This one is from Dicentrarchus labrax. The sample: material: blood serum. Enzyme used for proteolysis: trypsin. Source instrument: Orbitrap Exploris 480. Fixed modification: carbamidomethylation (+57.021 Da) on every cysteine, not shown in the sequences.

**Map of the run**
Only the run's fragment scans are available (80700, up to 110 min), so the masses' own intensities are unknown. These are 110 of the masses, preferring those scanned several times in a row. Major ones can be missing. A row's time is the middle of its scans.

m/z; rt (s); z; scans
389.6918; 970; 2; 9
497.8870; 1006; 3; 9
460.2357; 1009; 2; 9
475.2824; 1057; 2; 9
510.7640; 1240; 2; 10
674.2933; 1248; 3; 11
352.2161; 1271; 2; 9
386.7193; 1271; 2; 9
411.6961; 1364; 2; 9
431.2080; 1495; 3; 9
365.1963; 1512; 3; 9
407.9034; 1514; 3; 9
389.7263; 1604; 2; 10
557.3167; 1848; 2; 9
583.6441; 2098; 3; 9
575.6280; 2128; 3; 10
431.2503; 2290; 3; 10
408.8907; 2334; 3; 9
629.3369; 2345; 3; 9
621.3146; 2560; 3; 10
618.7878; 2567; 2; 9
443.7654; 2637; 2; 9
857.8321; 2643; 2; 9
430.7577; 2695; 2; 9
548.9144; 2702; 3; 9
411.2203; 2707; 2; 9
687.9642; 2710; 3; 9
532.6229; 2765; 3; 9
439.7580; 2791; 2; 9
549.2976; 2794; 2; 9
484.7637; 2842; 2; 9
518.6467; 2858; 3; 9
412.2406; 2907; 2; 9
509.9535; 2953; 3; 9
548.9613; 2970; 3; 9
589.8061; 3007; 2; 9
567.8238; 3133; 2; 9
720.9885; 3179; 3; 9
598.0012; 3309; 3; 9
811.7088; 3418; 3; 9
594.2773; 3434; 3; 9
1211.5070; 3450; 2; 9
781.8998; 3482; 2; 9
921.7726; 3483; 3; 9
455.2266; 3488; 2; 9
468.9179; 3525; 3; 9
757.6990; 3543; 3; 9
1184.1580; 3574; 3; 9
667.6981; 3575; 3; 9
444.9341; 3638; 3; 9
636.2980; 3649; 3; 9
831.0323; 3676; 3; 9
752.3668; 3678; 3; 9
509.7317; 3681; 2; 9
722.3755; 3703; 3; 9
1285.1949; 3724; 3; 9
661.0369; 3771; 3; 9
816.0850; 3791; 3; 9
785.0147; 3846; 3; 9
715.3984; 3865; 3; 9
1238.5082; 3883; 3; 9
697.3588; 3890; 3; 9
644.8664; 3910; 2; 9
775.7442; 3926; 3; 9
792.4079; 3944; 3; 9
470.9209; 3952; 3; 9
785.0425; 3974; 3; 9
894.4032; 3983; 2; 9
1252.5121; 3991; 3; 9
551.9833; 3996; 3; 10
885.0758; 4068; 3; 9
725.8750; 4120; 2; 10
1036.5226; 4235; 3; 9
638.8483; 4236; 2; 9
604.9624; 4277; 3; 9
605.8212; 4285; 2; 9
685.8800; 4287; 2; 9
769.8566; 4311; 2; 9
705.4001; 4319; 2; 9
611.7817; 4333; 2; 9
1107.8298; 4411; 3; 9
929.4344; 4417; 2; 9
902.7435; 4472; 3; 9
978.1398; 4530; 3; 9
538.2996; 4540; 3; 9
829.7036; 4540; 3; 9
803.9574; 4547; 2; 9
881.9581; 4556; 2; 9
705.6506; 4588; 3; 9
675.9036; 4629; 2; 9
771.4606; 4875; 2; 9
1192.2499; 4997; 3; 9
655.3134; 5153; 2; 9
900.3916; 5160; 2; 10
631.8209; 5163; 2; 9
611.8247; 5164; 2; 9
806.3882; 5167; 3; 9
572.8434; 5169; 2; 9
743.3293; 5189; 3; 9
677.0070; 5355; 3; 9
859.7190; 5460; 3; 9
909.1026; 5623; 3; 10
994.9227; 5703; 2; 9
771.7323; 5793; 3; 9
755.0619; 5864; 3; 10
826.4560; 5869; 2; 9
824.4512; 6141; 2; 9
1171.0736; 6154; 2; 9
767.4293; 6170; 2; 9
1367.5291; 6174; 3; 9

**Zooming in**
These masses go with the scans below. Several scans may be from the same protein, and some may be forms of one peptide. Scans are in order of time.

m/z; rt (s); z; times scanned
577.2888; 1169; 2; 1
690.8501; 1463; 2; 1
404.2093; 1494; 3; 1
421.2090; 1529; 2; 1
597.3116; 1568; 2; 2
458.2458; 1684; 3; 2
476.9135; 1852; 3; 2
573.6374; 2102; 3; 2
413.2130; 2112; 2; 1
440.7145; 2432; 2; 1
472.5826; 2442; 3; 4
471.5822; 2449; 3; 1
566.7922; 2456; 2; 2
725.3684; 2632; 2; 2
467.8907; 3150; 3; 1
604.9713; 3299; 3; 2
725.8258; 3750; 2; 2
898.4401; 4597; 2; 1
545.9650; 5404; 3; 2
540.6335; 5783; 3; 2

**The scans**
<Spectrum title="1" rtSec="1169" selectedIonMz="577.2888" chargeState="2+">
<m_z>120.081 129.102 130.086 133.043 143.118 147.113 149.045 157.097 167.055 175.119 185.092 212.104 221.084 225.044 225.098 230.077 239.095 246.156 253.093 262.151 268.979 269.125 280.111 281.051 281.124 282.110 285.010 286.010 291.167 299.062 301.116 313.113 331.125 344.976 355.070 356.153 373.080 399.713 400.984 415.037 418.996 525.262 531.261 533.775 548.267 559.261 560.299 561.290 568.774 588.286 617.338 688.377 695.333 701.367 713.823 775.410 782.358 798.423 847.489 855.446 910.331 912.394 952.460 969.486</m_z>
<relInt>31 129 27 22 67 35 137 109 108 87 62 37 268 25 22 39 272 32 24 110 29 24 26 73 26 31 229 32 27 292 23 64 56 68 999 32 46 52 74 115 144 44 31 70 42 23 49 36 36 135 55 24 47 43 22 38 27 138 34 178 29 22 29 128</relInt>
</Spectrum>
What it could be:
* SPNGPLGNQNR: 0.99
Peaks accounted for: 157.097 a2, 175.119 y1, 185.092 b2, 269.125 int PNG, 281.124 b3-18, 282.110 b3-17, 356.153 b4, 399.713 y7(2+), 525.262 y10-17(2+), 531.261 y4, 533.775 y10(2+), 568.774 p-17(2+), 588.286 y5, 701.367 y6, 798.423 y7, 855.446 y8, 952.460 y9-17, 969.486 y9

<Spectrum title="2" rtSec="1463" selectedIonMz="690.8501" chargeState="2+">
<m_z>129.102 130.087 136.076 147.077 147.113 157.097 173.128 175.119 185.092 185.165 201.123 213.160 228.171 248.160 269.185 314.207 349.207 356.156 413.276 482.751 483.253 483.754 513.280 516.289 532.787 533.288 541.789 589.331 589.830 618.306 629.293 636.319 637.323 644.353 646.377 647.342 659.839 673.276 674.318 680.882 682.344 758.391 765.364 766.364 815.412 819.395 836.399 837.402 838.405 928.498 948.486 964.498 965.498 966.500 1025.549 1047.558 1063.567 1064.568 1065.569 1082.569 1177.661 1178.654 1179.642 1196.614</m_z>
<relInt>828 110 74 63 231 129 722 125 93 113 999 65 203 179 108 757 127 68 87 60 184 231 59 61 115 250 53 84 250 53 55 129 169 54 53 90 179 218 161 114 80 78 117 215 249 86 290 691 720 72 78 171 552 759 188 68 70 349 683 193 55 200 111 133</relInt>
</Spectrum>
Compared with scan 1, the neutral mass is about 227.12 Da heavier. The peaks in common include that scan's b2 and b4. Shifted by that mass, divided by the ion's charge: scan 1's y4 to 758.391 (y6 here), y5 to 815.412 (y7 here), y6 to 928.498 (y8 here), y7 to 1025.549 (y9 here), y7(2+) to 513.280 (y9(2+) here).
What it could be:
* SPNGPLGNQNRVQ: 0.90
Peaks accounted for: 147.077 y1, 157.097 a2, 185.092 b2, 356.156 b4, 513.280 y9(2+), 516.289 y4, 541.789 y10(2+), 644.353 y5, 647.342 y12(2+), 682.344 p-17(2+), 758.391 y6, 815.412 y7, 928.498 y8, 1025.549 y9, 1082.569 y10, 1196.614 y11

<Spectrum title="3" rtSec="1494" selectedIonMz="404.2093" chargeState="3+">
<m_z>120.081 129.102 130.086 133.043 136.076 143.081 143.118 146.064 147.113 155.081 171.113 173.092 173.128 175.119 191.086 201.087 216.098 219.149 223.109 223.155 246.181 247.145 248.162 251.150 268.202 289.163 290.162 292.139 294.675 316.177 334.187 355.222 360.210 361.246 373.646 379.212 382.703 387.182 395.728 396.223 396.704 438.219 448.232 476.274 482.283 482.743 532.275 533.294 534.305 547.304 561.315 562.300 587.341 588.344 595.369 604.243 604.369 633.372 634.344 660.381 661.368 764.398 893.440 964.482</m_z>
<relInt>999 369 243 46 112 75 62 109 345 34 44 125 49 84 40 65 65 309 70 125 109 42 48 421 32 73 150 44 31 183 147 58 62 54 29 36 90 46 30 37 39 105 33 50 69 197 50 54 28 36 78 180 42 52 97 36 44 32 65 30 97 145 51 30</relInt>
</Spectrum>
What it could be:
* FVAECKDLTK: 0.99
Peaks accounted for: 120.081 imm(F), 129.102 y1-18, 130.086 y1-17, 133.043 imm(C(cam)), 143.118 int VA-28, 147.113 y1, 171.113 int VA, 173.092 int AE-28, 201.087 int AE, 219.149 a2, 247.145 b2, 248.162 y2, 361.246 y3, 382.703 y6(2+), 438.219 y7-18(2+), 476.274 y4, 482.743 y8(2+), 532.275 y9(2+), 587.341 y5-17, 604.369 y5, 764.398 y6, 893.440 y7, 964.482 y8

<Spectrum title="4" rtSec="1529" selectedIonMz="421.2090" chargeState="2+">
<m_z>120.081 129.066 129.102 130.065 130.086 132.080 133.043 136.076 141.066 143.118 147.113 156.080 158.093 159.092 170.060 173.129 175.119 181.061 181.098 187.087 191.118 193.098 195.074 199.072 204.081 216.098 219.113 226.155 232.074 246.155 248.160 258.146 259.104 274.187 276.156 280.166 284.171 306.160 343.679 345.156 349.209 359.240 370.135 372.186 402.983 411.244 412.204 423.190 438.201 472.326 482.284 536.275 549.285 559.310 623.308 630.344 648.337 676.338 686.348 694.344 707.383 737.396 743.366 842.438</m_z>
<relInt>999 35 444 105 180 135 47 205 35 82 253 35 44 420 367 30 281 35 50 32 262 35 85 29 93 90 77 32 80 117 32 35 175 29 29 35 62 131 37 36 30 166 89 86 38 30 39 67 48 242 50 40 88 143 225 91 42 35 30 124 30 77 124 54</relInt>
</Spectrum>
What it could be:
* FASLM(+15.99)EK: 0.99
Peaks accounted for: 120.081 imm(F), 129.102 y1-18, 130.086 y1-17, 147.113 y1, 191.118 a2, 219.113 b2, 258.146 y2-18, 276.156 y2, 412.204 p-18(2+), 423.190 y3, 536.275 y4, 559.310 y5-64, 623.308 y5, 630.344 y6-64, 676.338 y6-18, 694.344 y6
Likely interfering peptide: WCAVGHAETTK [z=3] - 248.160 y2, 349.209 y3, 549.285 y5, 686.348 y6, 743.366 y7, 842.438 y8

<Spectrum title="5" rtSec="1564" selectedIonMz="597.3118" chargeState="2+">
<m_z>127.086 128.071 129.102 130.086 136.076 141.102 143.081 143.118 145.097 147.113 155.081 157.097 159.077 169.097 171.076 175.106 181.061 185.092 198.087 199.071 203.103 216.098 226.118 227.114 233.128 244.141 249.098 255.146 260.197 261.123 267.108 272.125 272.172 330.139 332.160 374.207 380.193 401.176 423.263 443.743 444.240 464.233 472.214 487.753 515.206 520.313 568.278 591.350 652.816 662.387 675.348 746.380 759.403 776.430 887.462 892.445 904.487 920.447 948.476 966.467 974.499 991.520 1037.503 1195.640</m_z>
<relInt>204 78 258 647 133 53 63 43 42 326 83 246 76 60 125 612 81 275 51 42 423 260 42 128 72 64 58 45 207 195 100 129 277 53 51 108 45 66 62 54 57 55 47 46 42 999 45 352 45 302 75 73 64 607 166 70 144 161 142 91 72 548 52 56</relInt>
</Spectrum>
What it could be:
* TTSQNAAPYIK: 0.99
Peaks accounted for: 129.102 y1-18, 130.086 y1-17, 136.076 imm(Y), 141.102 int AP-28, 143.081 int AA, 147.113 y1, 169.097 int AP, 175.106 a2, 185.092 b2-18, 198.087 int SQ-18, 203.103 b2, 216.098 int SQ, 233.128 int PY-28, 260.197 y2, 261.123 int PY, 272.125 b3-18, 330.139 int SQN, 332.160 int APY, 374.207 int PYI, 401.176 int SQNA, 423.263 y3, 487.753 y9-17(2+), 515.206 b5-17, 520.313 y4, 591.350 y5, 662.387 y6, 759.403 y7-17, 776.430 y7, 887.462 y8-17, 904.487 y8, 974.499 y9-17, 991.520 y9

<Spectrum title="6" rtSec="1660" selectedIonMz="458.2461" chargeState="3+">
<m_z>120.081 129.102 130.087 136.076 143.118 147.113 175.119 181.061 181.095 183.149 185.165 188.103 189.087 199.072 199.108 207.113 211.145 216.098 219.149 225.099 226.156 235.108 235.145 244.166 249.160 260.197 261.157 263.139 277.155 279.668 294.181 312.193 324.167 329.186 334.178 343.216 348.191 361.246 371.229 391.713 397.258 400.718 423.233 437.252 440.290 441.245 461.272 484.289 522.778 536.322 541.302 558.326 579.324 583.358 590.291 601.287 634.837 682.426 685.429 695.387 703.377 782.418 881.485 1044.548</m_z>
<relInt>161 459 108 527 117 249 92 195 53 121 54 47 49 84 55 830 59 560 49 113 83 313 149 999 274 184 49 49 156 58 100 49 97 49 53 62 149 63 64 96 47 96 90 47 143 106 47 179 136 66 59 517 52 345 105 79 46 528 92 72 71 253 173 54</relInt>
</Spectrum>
What it could be:
* SQLYVSHPLSNK: 0.99
Peaks accounted for: 129.102 y1-18, 130.087 y1-17, 136.076 imm(Y), 147.113 y1, 188.103 a2, 199.072 b2-17, 216.098 b2, 261.157 y2, 279.668 y5(2+), 324.167 int VSH, 329.186 b3, 348.191 y3, 391.713 y7(2+), 441.245 y8(2+), 461.272 y4, 522.778 y9(2+), 541.302 y5-17, 558.326 y5, 579.324 y10(2+), 634.837 y11-17(2+), 695.387 y6, 782.418 y7, 881.485 y8, 1044.548 y9
Likely interfering peptide: SFVVSHLK [z=2] - 235.108 b2, 260.197 y2, 334.178 b3, 397.258 y3, 484.289 y4, 583.358 y5, 682.426 y6

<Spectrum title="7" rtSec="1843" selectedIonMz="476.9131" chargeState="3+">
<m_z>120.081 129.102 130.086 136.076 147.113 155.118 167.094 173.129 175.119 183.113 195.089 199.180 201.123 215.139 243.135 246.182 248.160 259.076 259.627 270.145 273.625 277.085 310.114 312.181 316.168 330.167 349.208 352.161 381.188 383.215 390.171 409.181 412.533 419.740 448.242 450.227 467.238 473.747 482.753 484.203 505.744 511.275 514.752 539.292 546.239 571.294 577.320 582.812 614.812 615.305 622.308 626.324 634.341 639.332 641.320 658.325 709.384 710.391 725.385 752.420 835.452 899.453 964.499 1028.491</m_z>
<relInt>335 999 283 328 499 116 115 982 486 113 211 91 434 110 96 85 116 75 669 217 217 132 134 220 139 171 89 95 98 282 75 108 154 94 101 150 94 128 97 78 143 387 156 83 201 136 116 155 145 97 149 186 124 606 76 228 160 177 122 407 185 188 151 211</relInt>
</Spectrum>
What it could be:
* LSSLEM(+15.99)IQQAHR: 0.99
Peaks accounted for: 173.129 a2, 175.119 y1, 183.113 b2-18, 201.123 b2, 215.139 int LE-28, 243.135 int LE, 259.076 int EM(+15.99)-18, 270.145 b3-18, 277.085 int EM(+15.99), 312.181 y2, 330.167 int SLE, 383.215 y3, 390.171 int LEM(+15.99), 450.227 y7(2+), 482.753 y8-64(2+), 505.744 y8-18(2+), 511.275 y4, 514.752 y8(2+), 539.292 y9-64(2+), 571.294 y9(2+), 582.812 y10-64(2+), 614.812 y10(2+), 622.308 y5-17, 626.324 y11-64(2+), 639.332 y5, 658.325 y11(2+), 752.420 y6, 835.452 y7-64, 899.453 y7, 964.499 y8-64, 1028.491 y8

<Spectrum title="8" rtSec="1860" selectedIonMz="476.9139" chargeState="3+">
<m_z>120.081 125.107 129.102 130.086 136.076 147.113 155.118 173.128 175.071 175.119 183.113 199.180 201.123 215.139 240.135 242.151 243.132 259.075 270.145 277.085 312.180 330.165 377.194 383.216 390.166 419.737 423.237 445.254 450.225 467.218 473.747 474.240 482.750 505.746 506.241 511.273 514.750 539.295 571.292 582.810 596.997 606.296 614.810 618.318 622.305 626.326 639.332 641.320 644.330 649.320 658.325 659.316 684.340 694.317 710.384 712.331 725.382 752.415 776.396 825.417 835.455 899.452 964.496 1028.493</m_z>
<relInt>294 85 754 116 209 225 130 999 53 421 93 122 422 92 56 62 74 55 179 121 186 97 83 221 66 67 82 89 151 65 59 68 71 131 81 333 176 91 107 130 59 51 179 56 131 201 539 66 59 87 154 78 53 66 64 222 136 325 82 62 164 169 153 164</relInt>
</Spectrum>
Same precursor as scan 7 and at about the same time. The peaks in common include that scan's y6, y7, y7(2+), y8, y8(2+), y9(2+), y10(2+) and y11(2+).
What it could be:
* LSSLEM(+15.99)IQQAHR: 0.99
Peaks accounted for: 173.128 a2, 175.071 int SS, 175.119 y1, 183.113 b2-18, 201.123 b2, 215.139 int LE-28, 242.151 int IQ, 243.132 int LE, 259.075 int EM(+15.99)-18, 270.145 b3-18, 277.085 int EM(+15.99), 312.180 y2, 330.165 int SLE, 383.216 y3, 390.166 int LEM(+15.99), 450.225 y7(2+), 482.750 y8-64(2+), 505.746 y8-18(2+), 506.241 y8-17(2+), 511.273 y4, 514.750 y8(2+), 539.295 y9-64(2+), 571.292 y9(2+), 582.810 y10-64(2+), 606.296 y10-17(2+), 614.810 y10(2+), 622.305 y5-17, 626.326 y11-64(2+), 639.332 y5, 649.320 y11-18(2+), 658.325 y11(2+), 752.415 y6, 835.455 y7-64, 899.452 y7, 964.496 y8-64, 1028.493 y8

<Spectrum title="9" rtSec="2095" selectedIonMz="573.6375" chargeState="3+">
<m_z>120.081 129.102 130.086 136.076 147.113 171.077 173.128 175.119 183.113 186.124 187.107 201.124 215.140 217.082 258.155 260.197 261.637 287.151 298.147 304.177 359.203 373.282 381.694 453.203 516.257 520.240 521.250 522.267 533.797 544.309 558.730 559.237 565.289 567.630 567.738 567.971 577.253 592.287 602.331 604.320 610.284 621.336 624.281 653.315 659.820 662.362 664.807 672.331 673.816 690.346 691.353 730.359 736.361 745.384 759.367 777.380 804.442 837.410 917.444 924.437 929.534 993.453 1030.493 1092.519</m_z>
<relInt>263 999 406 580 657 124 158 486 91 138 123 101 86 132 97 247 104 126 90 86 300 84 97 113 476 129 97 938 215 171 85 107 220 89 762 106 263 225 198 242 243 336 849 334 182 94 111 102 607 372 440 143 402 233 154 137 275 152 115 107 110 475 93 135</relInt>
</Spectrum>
What it could be:
* FRPDHHDNDLVLLK: 0.99
Peaks accounted for: 120.081 imm(F), 129.102 y1-18, 130.086 y1-17, 147.113 y1, 260.197 y2, 287.151 b2-17, 304.177 b2, 373.282 y3, 453.203 b7(2+), 516.257 b4, 533.797 y9(2+), 558.730 b9-18(2+), 567.630 p-18(3+), 567.738 b9(2+), 602.331 y10(2+), 624.281 b10(2+), 653.315 b5, 664.807 b11-18(2+), 673.816 b11(2+), 730.359 b12(2+), 929.534 y8

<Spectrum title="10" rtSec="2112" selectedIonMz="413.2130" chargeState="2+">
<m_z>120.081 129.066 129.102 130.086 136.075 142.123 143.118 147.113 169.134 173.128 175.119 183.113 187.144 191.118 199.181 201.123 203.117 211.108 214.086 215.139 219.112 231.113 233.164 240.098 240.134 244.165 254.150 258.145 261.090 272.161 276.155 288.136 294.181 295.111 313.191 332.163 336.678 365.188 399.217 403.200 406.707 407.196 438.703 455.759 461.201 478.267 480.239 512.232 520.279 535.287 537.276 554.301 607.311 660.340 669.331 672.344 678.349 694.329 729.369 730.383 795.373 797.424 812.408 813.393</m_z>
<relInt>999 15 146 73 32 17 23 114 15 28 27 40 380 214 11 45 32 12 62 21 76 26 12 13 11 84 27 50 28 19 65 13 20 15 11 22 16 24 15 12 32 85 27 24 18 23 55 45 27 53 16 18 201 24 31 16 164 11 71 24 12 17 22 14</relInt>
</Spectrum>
Relative to scan 4, this peptide measures about 15.99 Da lighter. The peaks in common include scan 4's b2, y1 and y2. Moved by the same mass: that scan's y3 to 407.196, y4 to 520.279, y5 to 607.311, y6 to 678.349.
What it could be:
* FASLMEK: 0.99
Peaks accounted for: 120.081 imm(F), 129.102 y1-18, 130.086 y1-17, 147.113 y1, 173.128 int SL-28, 183.113 int SL-18, 191.118 a2, 201.123 int SL, 219.112 b2, 254.150 int ASL-18, 258.145 y2-18, 261.090 int ME, 272.161 int ASL, 276.155 y2, 288.136 b3-18, 332.163 int SLM, 403.200 int ASLM, 407.196 y3, 520.279 y4, 607.311 y5, 660.340 y6-18, 678.349 y6
Likely interfering peptide: TIFM(+15.99)GHGPSFK [z=3] - 215.139 b2, 294.181 y2, 478.267 y4, 535.287 y5, 672.344 y6, 729.369 y7

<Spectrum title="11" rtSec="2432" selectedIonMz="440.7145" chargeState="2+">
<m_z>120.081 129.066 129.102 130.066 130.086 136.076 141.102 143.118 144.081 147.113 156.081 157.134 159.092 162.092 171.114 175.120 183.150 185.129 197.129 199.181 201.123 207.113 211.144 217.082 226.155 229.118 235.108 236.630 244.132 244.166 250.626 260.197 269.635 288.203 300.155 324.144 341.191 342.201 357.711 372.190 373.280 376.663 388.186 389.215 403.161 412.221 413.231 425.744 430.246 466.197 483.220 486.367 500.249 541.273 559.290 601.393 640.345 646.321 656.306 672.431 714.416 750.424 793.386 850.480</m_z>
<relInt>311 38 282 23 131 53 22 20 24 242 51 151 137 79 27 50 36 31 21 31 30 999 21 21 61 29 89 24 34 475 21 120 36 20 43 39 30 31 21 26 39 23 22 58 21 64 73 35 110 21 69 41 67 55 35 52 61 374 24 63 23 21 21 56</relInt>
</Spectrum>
What it could be:
* SFSEWPK: 0.99
Peaks accounted for: 120.081 imm(F), 129.102 y1-18, 130.086 y1-17, 147.113 y1, 159.092 imm(W), 207.113 a2, 217.082 int SE, 226.155 y2-18, 235.108 b2, 244.166 y2, 403.161 int SEW, 430.246 y3, 541.273 y4-18, 559.290 y4, 646.321 y5, 793.386 y6
Likely interfering peptide: KDQQM(+15.99)ADLILK [z=3] - 244.132 b2, 260.197 y2, 372.190 b3, 373.280 y3, 486.367 y4, 500.249 b4, 601.393 y5, 672.431 y6

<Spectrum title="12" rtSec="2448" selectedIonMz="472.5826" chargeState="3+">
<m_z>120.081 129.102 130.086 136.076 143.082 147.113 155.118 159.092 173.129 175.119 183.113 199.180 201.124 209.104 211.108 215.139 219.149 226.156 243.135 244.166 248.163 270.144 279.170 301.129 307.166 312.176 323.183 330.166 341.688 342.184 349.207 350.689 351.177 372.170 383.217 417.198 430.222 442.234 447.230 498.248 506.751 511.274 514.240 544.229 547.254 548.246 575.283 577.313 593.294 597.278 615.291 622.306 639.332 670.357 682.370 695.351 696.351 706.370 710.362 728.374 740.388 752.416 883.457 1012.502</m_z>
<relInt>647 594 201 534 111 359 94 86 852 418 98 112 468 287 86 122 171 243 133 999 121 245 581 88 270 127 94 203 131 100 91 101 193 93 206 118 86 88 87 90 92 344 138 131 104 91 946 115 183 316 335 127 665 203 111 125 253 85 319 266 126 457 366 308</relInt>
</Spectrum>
What it could be:
* LSSLEMIQQAHR isolated at M+3: 0.90
Peaks accounted for: 173.129 a2, 175.119 y1, 183.113 b2-18, 201.124 b2, 270.144 b3-18, 312.176 y2, 330.166 int SLE, 383.217 y3, 417.198 int SSLE, 442.234 y7(2+), 506.751 y8(2+), 511.274 y4, 622.306 y5-17, 639.332 y5, 752.416 y6, 883.457 y7, 1012.502 y8

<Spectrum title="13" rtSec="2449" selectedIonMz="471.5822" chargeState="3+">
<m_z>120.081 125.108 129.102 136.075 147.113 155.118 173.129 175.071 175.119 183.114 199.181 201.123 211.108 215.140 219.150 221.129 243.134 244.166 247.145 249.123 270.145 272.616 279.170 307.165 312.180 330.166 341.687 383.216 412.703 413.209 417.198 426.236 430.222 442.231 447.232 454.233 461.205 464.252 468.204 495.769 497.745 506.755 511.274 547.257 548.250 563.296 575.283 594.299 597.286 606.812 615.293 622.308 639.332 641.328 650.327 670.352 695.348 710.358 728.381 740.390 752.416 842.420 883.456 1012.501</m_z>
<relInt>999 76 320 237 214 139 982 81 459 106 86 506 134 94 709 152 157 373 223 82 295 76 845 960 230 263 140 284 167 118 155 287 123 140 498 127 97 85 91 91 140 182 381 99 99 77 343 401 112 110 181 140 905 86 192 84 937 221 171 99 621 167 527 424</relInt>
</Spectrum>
Compared with scan 7, this peptide measures about 15.99 Da lighter. The peaks in common include scan 7's b2, y1, y2, y3, y4, y5 and y6. Shifted by that mass, divided by the ion's charge: that scan's y7 to 883.456, y7(2+) to 442.231, y8 to 1012.501, y8(2+) to 506.755, y9(2+) to 563.296.
What it could be:
* LSSLEMIQQAHR: 0.99
Peaks accounted for: 173.129 a2, 175.119 y1, 183.114 b2-18, 201.123 b2, 270.145 b3-18, 312.180 y2, 330.166 int SLE, 383.216 y3, 417.198 int SSLE, 442.231 y7(2+), 461.205 int SLEM, 497.745 y8-18(2+), 506.755 y8(2+), 511.274 y4, 563.296 y9(2+), 606.812 y10(2+), 622.308 y5-17, 639.332 y5, 641.328 y11-18(2+), 650.327 y11(2+), 752.416 y6, 883.456 y7, 1012.501 y8

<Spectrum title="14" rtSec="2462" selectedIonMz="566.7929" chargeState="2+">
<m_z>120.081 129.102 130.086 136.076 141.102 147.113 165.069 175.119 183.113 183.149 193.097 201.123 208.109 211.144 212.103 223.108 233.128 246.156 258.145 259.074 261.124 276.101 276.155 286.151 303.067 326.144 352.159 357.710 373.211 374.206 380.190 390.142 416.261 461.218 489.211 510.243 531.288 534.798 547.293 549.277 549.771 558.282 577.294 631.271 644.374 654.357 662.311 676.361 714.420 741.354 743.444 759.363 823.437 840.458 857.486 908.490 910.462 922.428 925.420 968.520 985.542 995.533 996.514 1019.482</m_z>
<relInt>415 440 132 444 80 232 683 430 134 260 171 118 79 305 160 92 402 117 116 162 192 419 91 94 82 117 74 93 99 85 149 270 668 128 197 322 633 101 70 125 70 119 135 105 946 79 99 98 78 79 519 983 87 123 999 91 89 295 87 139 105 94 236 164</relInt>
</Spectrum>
What it could be:
* M(+15.99)QNVIDGLAR: 0.99
Peaks accounted for: 175.119 y1, 212.103 b2-64, 246.156 y2, 259.074 b2-17, 276.101 b2, 326.144 b3-64, 390.142 b3, 416.261 y4, 461.218 a4, 489.211 b4, 531.288 y5, 558.282 p-17(2+), 644.374 y6, 743.444 y7, 840.458 y8-17, 857.486 y8, 968.520 y9-17, 985.542 y9

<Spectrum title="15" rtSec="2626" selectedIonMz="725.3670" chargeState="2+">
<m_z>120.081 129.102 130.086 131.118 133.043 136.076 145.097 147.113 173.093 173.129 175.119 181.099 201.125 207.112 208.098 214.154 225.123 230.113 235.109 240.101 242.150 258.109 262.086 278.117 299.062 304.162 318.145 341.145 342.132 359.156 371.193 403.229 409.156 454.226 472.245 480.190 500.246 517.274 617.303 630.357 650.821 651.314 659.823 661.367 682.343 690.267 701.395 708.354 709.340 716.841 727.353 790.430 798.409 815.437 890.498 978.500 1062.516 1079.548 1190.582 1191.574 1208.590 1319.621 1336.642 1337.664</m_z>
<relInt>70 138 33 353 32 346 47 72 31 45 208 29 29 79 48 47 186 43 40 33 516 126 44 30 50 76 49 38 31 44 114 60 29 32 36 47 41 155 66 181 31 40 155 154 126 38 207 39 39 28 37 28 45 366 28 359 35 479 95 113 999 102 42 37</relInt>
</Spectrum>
What it could be:
* IQETYNALNVER: 0.99
Peaks accounted for: 136.076 imm(Y), 175.119 y1, 214.154 a2, 225.123 b2-17, 230.113 int QE-28, 242.150 b2, 258.109 int QE, 304.162 y2, 341.145 int QET-18, 359.156 int QET, 371.193 b3, 403.229 y3, 454.226 b4-18, 472.245 b4, 500.246 y4-17, 517.274 y4, 630.357 y5, 659.823 y11-18(2+), 701.395 y6, 798.409 y7-17, 815.437 y7, 978.500 y8, 1062.516 y9-17, 1079.548 y9, 1190.582 y10-18, 1191.574 y10-17, 1208.590 y10, 1319.621 y11-17, 1336.642 y11

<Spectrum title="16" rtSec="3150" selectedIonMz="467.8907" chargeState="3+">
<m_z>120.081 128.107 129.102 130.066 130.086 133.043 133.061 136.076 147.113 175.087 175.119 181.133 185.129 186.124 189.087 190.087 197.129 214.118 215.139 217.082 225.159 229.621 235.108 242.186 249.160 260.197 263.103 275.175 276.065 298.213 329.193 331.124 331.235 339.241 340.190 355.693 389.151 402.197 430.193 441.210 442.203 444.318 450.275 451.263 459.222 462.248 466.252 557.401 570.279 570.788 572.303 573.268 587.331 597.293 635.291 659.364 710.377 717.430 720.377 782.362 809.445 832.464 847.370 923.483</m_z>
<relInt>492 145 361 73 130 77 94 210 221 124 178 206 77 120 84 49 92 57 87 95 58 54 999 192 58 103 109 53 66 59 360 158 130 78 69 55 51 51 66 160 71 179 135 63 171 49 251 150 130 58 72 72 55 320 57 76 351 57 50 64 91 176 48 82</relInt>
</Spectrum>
What it could be:
* DFSENVLMHPGR: 0.99
Peaks accounted for: 120.081 imm(F), 175.119 y1, 235.108 a2, 263.103 b2, 329.193 y3, 331.124 int SEN, 355.693 y6(2+), 430.193 int SENV, 462.248 y8(2+), 466.252 y4, 570.279 y10(2+), 597.293 y5, 710.377 y6, 809.445 y7, 923.483 y8
Likely interfering peptide: KDNTIDCIIAIK [z=3] - 147.113 y1, 260.197 y2, 331.235 y3, 444.318 y4, 459.222 b4, 557.401 y5, 572.303 b5, 717.430 y6, 832.464 y7

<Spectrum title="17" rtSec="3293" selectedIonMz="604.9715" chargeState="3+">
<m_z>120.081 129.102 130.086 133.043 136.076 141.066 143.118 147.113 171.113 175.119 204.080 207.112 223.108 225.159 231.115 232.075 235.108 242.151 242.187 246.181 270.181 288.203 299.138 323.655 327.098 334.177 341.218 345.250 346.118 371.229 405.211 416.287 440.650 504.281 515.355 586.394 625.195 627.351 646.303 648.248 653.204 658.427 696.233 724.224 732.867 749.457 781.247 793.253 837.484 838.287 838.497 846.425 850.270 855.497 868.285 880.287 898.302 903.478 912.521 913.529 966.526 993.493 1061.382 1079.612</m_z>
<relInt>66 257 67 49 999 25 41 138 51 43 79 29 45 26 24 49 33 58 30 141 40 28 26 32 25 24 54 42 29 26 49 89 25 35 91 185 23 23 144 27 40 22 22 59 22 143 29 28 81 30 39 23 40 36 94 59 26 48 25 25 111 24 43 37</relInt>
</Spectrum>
What it could be:
* QFLSDTKFTVPGSEEK: 0.90
Peaks accounted for: 120.081 imm(F), 129.102 y1-18, 130.086 y1-17, 147.113 y1, 323.655 y6(2+), 646.303 y6, 846.425 y8, 993.493 y9

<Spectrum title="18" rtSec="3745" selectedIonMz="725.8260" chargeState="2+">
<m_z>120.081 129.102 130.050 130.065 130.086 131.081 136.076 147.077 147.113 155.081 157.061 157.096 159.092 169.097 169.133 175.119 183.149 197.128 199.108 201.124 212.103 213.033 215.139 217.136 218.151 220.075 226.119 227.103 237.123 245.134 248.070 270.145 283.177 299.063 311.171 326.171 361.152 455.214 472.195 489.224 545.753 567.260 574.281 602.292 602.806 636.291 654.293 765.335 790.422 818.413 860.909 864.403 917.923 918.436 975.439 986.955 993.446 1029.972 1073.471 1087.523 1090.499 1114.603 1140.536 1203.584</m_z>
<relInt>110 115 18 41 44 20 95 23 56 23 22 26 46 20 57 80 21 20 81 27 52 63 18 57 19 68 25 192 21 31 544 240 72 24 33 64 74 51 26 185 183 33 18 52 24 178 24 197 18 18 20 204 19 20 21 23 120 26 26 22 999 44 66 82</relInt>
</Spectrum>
What it could be:
* SCLPEVEFPCGR: 0.99
Peaks accounted for: 120.081 imm(F), 175.119 y1, 199.108 int PE-28, 220.075 a2, 227.103 int PE, 248.070 b2, 326.171 int PEV, 361.152 b3, 455.214 int PEVE, 472.195 y4-17, 489.224 y4, 545.753 y9(2+), 602.292 y10(2+), 636.291 y5, 765.335 y6, 864.403 y7, 975.439 y8-18, 993.446 y8, 1073.471 y9-17, 1090.499 y9, 1203.584 y10

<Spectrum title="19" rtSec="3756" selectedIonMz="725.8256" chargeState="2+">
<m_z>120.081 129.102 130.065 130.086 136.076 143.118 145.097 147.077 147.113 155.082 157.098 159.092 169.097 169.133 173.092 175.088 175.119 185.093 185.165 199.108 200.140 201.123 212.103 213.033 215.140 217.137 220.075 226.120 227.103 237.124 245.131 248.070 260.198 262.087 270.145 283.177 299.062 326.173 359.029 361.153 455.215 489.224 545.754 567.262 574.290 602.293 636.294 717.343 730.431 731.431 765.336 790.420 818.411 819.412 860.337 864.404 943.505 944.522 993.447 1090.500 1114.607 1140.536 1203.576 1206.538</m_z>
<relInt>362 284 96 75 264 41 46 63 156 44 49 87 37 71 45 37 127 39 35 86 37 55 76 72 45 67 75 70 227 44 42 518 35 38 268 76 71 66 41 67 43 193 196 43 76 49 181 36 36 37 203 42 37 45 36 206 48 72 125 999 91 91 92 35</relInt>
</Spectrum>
Same precursor as scan 18 and at about the same time. The peaks in common include scan 18's y5, y6, y7, y8, y9, y9(2+), y10 and y10(2+).
What it could be:
* SCLPEVEFPCGR: 0.99
Peaks accounted for: 120.081 imm(F), 175.119 y1, 199.108 int PE-28, 220.075 a2, 227.103 int PE, 245.131 int FP, 248.070 b2, 326.173 int PEV, 361.153 b3, 455.215 int PEVE, 489.224 y4, 545.754 y9(2+), 602.293 y10(2+), 636.294 y5, 765.336 y6, 864.404 y7, 993.447 y8, 1090.500 y9, 1203.576 y10

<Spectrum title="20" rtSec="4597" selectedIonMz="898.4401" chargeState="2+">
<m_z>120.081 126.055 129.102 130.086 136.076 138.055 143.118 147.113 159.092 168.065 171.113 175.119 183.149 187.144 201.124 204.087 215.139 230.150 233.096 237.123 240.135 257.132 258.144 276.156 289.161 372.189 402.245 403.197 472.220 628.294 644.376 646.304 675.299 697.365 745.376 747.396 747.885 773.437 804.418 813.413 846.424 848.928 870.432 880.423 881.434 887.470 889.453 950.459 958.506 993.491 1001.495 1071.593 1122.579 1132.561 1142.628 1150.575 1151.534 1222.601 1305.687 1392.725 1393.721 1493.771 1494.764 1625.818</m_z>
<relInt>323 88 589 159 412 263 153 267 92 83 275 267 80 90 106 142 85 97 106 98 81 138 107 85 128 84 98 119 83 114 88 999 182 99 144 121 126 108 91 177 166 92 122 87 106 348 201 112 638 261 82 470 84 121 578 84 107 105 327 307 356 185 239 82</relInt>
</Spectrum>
Relative to scan 17, this peptide measures about 17.03 Da lighter. Shared peaks include that scan's y1, y6, y8 and y9.
What it could be:
* (-17.03)-QFLSDTKFTVPGSEEK: 0.99
Peaks accounted for: 120.081 imm(F), 129.102 y1-18, 130.086 y1-17, 147.113 y1, 258.144 y2-18, 276.156 y2, 372.189 b3, 628.294 y6-18, 646.304 y6, 675.299 b6, 745.376 y7, 846.424 y8, 950.459 b8, 993.491 y9, 1122.579 a10, 1132.561 b10-18, 1150.575 b10

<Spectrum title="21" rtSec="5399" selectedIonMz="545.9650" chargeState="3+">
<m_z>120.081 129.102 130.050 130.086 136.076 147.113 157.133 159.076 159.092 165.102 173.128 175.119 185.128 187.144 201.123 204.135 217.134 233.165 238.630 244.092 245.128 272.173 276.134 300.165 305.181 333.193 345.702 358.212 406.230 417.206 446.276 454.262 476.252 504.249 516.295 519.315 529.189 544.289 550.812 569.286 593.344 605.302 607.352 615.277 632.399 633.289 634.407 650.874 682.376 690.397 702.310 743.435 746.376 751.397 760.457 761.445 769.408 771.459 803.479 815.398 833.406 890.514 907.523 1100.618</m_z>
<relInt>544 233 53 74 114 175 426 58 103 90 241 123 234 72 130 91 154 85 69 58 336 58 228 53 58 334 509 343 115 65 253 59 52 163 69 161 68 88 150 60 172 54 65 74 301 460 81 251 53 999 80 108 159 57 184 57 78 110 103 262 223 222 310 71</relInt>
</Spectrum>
What it could be:
* KM(+15.99)DIEISLPFLWK: 0.99
Peaks accounted for: 120.081 imm(F), 129.102 y1-18, 130.086 y1-17, 147.113 y1, 159.092 imm(W), 173.128 int IS-28, 201.123 int IS, 217.134 int PF-28, 245.128 int PF, 276.134 b2, 333.193 y2, 345.702 y5(2+), 358.212 int LPF, 417.206 b7(2+), 446.276 y3, 476.252 a4, 504.249 b4, 544.289 int PFLW, 593.344 y4, 615.277 b5-18, 633.289 b5, 682.376 b6-64, 690.397 y5, 746.376 b6, 769.408 b7-64, 803.479 y6, 815.398 b7-18, 833.406 b7, 890.514 y7

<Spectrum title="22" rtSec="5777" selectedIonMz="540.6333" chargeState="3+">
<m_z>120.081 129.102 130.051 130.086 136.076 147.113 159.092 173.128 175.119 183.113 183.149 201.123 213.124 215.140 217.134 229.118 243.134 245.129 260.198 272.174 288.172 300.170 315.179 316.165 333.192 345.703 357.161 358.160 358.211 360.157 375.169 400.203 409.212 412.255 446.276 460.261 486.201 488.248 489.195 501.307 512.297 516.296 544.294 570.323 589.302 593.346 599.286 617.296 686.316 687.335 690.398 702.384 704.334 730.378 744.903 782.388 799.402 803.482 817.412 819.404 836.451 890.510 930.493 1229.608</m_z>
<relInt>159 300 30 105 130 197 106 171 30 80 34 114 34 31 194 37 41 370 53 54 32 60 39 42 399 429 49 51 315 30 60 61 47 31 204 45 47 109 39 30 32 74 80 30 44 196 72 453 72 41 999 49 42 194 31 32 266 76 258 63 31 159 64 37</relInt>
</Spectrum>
Against scan 21, the neutral mass is about 16.00 Da lighter. The peaks in common include that scan's y1, y2, y3, y4, y5, y5(2+), y6 and y7. Moved by the same mass, divided by the ion's charge: that scan's b5 to 617.296, b6 to 730.378, b7 to 817.412, b7(2+) to 409.212.
What it could be:
* KMDIEISLPFLWK: 0.99
Peaks accounted for: 120.081 imm(F), 129.102 y1-18, 130.086 y1-17, 147.113 y1, 159.092 imm(W), 173.128 int IS-28, 183.113 int IS-18, 201.123 int IS, 215.140 int IE-28, 217.134 int PF-28, 229.118 int DI, 243.134 int IE, 245.129 int PF, 272.174 int LW-28, 300.170 int LW, 315.179 y2-18, 316.165 y2-17, 333.192 y2, 345.703 y5(2+), 357.161 b3-18, 358.160 int DIE, 358.211 int LPF, 360.157 int MDI, 375.169 b3, 400.203 b7-18(2+), 409.212 b7(2+), 446.276 y3, 544.294 int PFLW, 589.302 a5, 593.346 y4, 599.286 b5-18, 617.296 b5, 690.398 y5, 702.384 a6, 730.378 b6, 799.402 b7-18, 803.482 y6, 817.412 b7, 890.510 y7, 930.493 b8

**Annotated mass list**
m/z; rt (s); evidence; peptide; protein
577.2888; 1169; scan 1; SPNGPLGNQNR; Protein Z, vitamin K-dependent plasma glycoprotein b (A0A8C4HB33)
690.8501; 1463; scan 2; SPNGPLGNQNRVQ; Protein Z, vitamin K-dependent plasma glycoprotein b (A0A8C4HB33)
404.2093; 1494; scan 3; FVAECKDLTK; apoba
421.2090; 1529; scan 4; FASLM(+15.99)EK; apoba
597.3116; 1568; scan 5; TTSQNAAPYIK; apoba
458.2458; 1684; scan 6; SQLYVSHPLSNK; Protein Z, vitamin K-dependent plasma glycoprotein b (A0A8C4HB33)
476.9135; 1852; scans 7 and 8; LSSLEM(+15.99)IQQAHR; apoba
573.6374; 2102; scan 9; FRPDHHDNDLVLLK; Protein Z, vitamin K-dependent plasma glycoprotein b (A0A8C4HB33)
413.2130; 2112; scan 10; FASLMEK; apoba
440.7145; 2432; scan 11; SFSEWPK; apoba
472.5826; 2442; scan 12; LSSLEMIQQAHR isolated at M+3; apoba
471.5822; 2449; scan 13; LSSLEMIQQAHR; apoba
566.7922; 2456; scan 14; M(+15.99)QNVIDGLAR; apoba
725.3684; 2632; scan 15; IQETYNALNVER; apoba
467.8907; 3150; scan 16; DFSENVLMHPGR; Protein Z, vitamin K-dependent plasma glycoprotein b (A0A8C4HB33)
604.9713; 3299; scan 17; QFLSDTKFTVPGSEEK; apoba
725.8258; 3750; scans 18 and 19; SCLPEVEFPCGR; Protein Z, vitamin K-dependent plasma glycoprotein b (A0A8C4HB33)
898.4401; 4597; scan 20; (-17.03)-QFLSDTKFTVPGSEEK; apoba
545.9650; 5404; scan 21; KM(+15.99)DIEISLPFLWK; apoba
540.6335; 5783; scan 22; KMDIEISLPFLWK; apoba

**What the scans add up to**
- Scans 1, 2, 6, 9, 16, 18 and 19: 6 peptides of Protein Z, vitamin K-dependent plasma glycoprotein b (A0A8C4HB33). These scans cover residues 207-218, 302-315, 335-346, 371-382 and 388-400 of its 568 residues.
- Scans 3, 4, 5, 7, 8, 10, 11, 12, 13, 14, 15, 17, 20, 21 and 22: 9 peptides of Apolipoprotein Ba (apoba, A0A8C4DSJ0). These scans cover residues 4141-4150, 4172-4199, 4212-4218, 4322-4331, 4334-4345, 4374-4384 and 4389-4408 of its 4412 residues.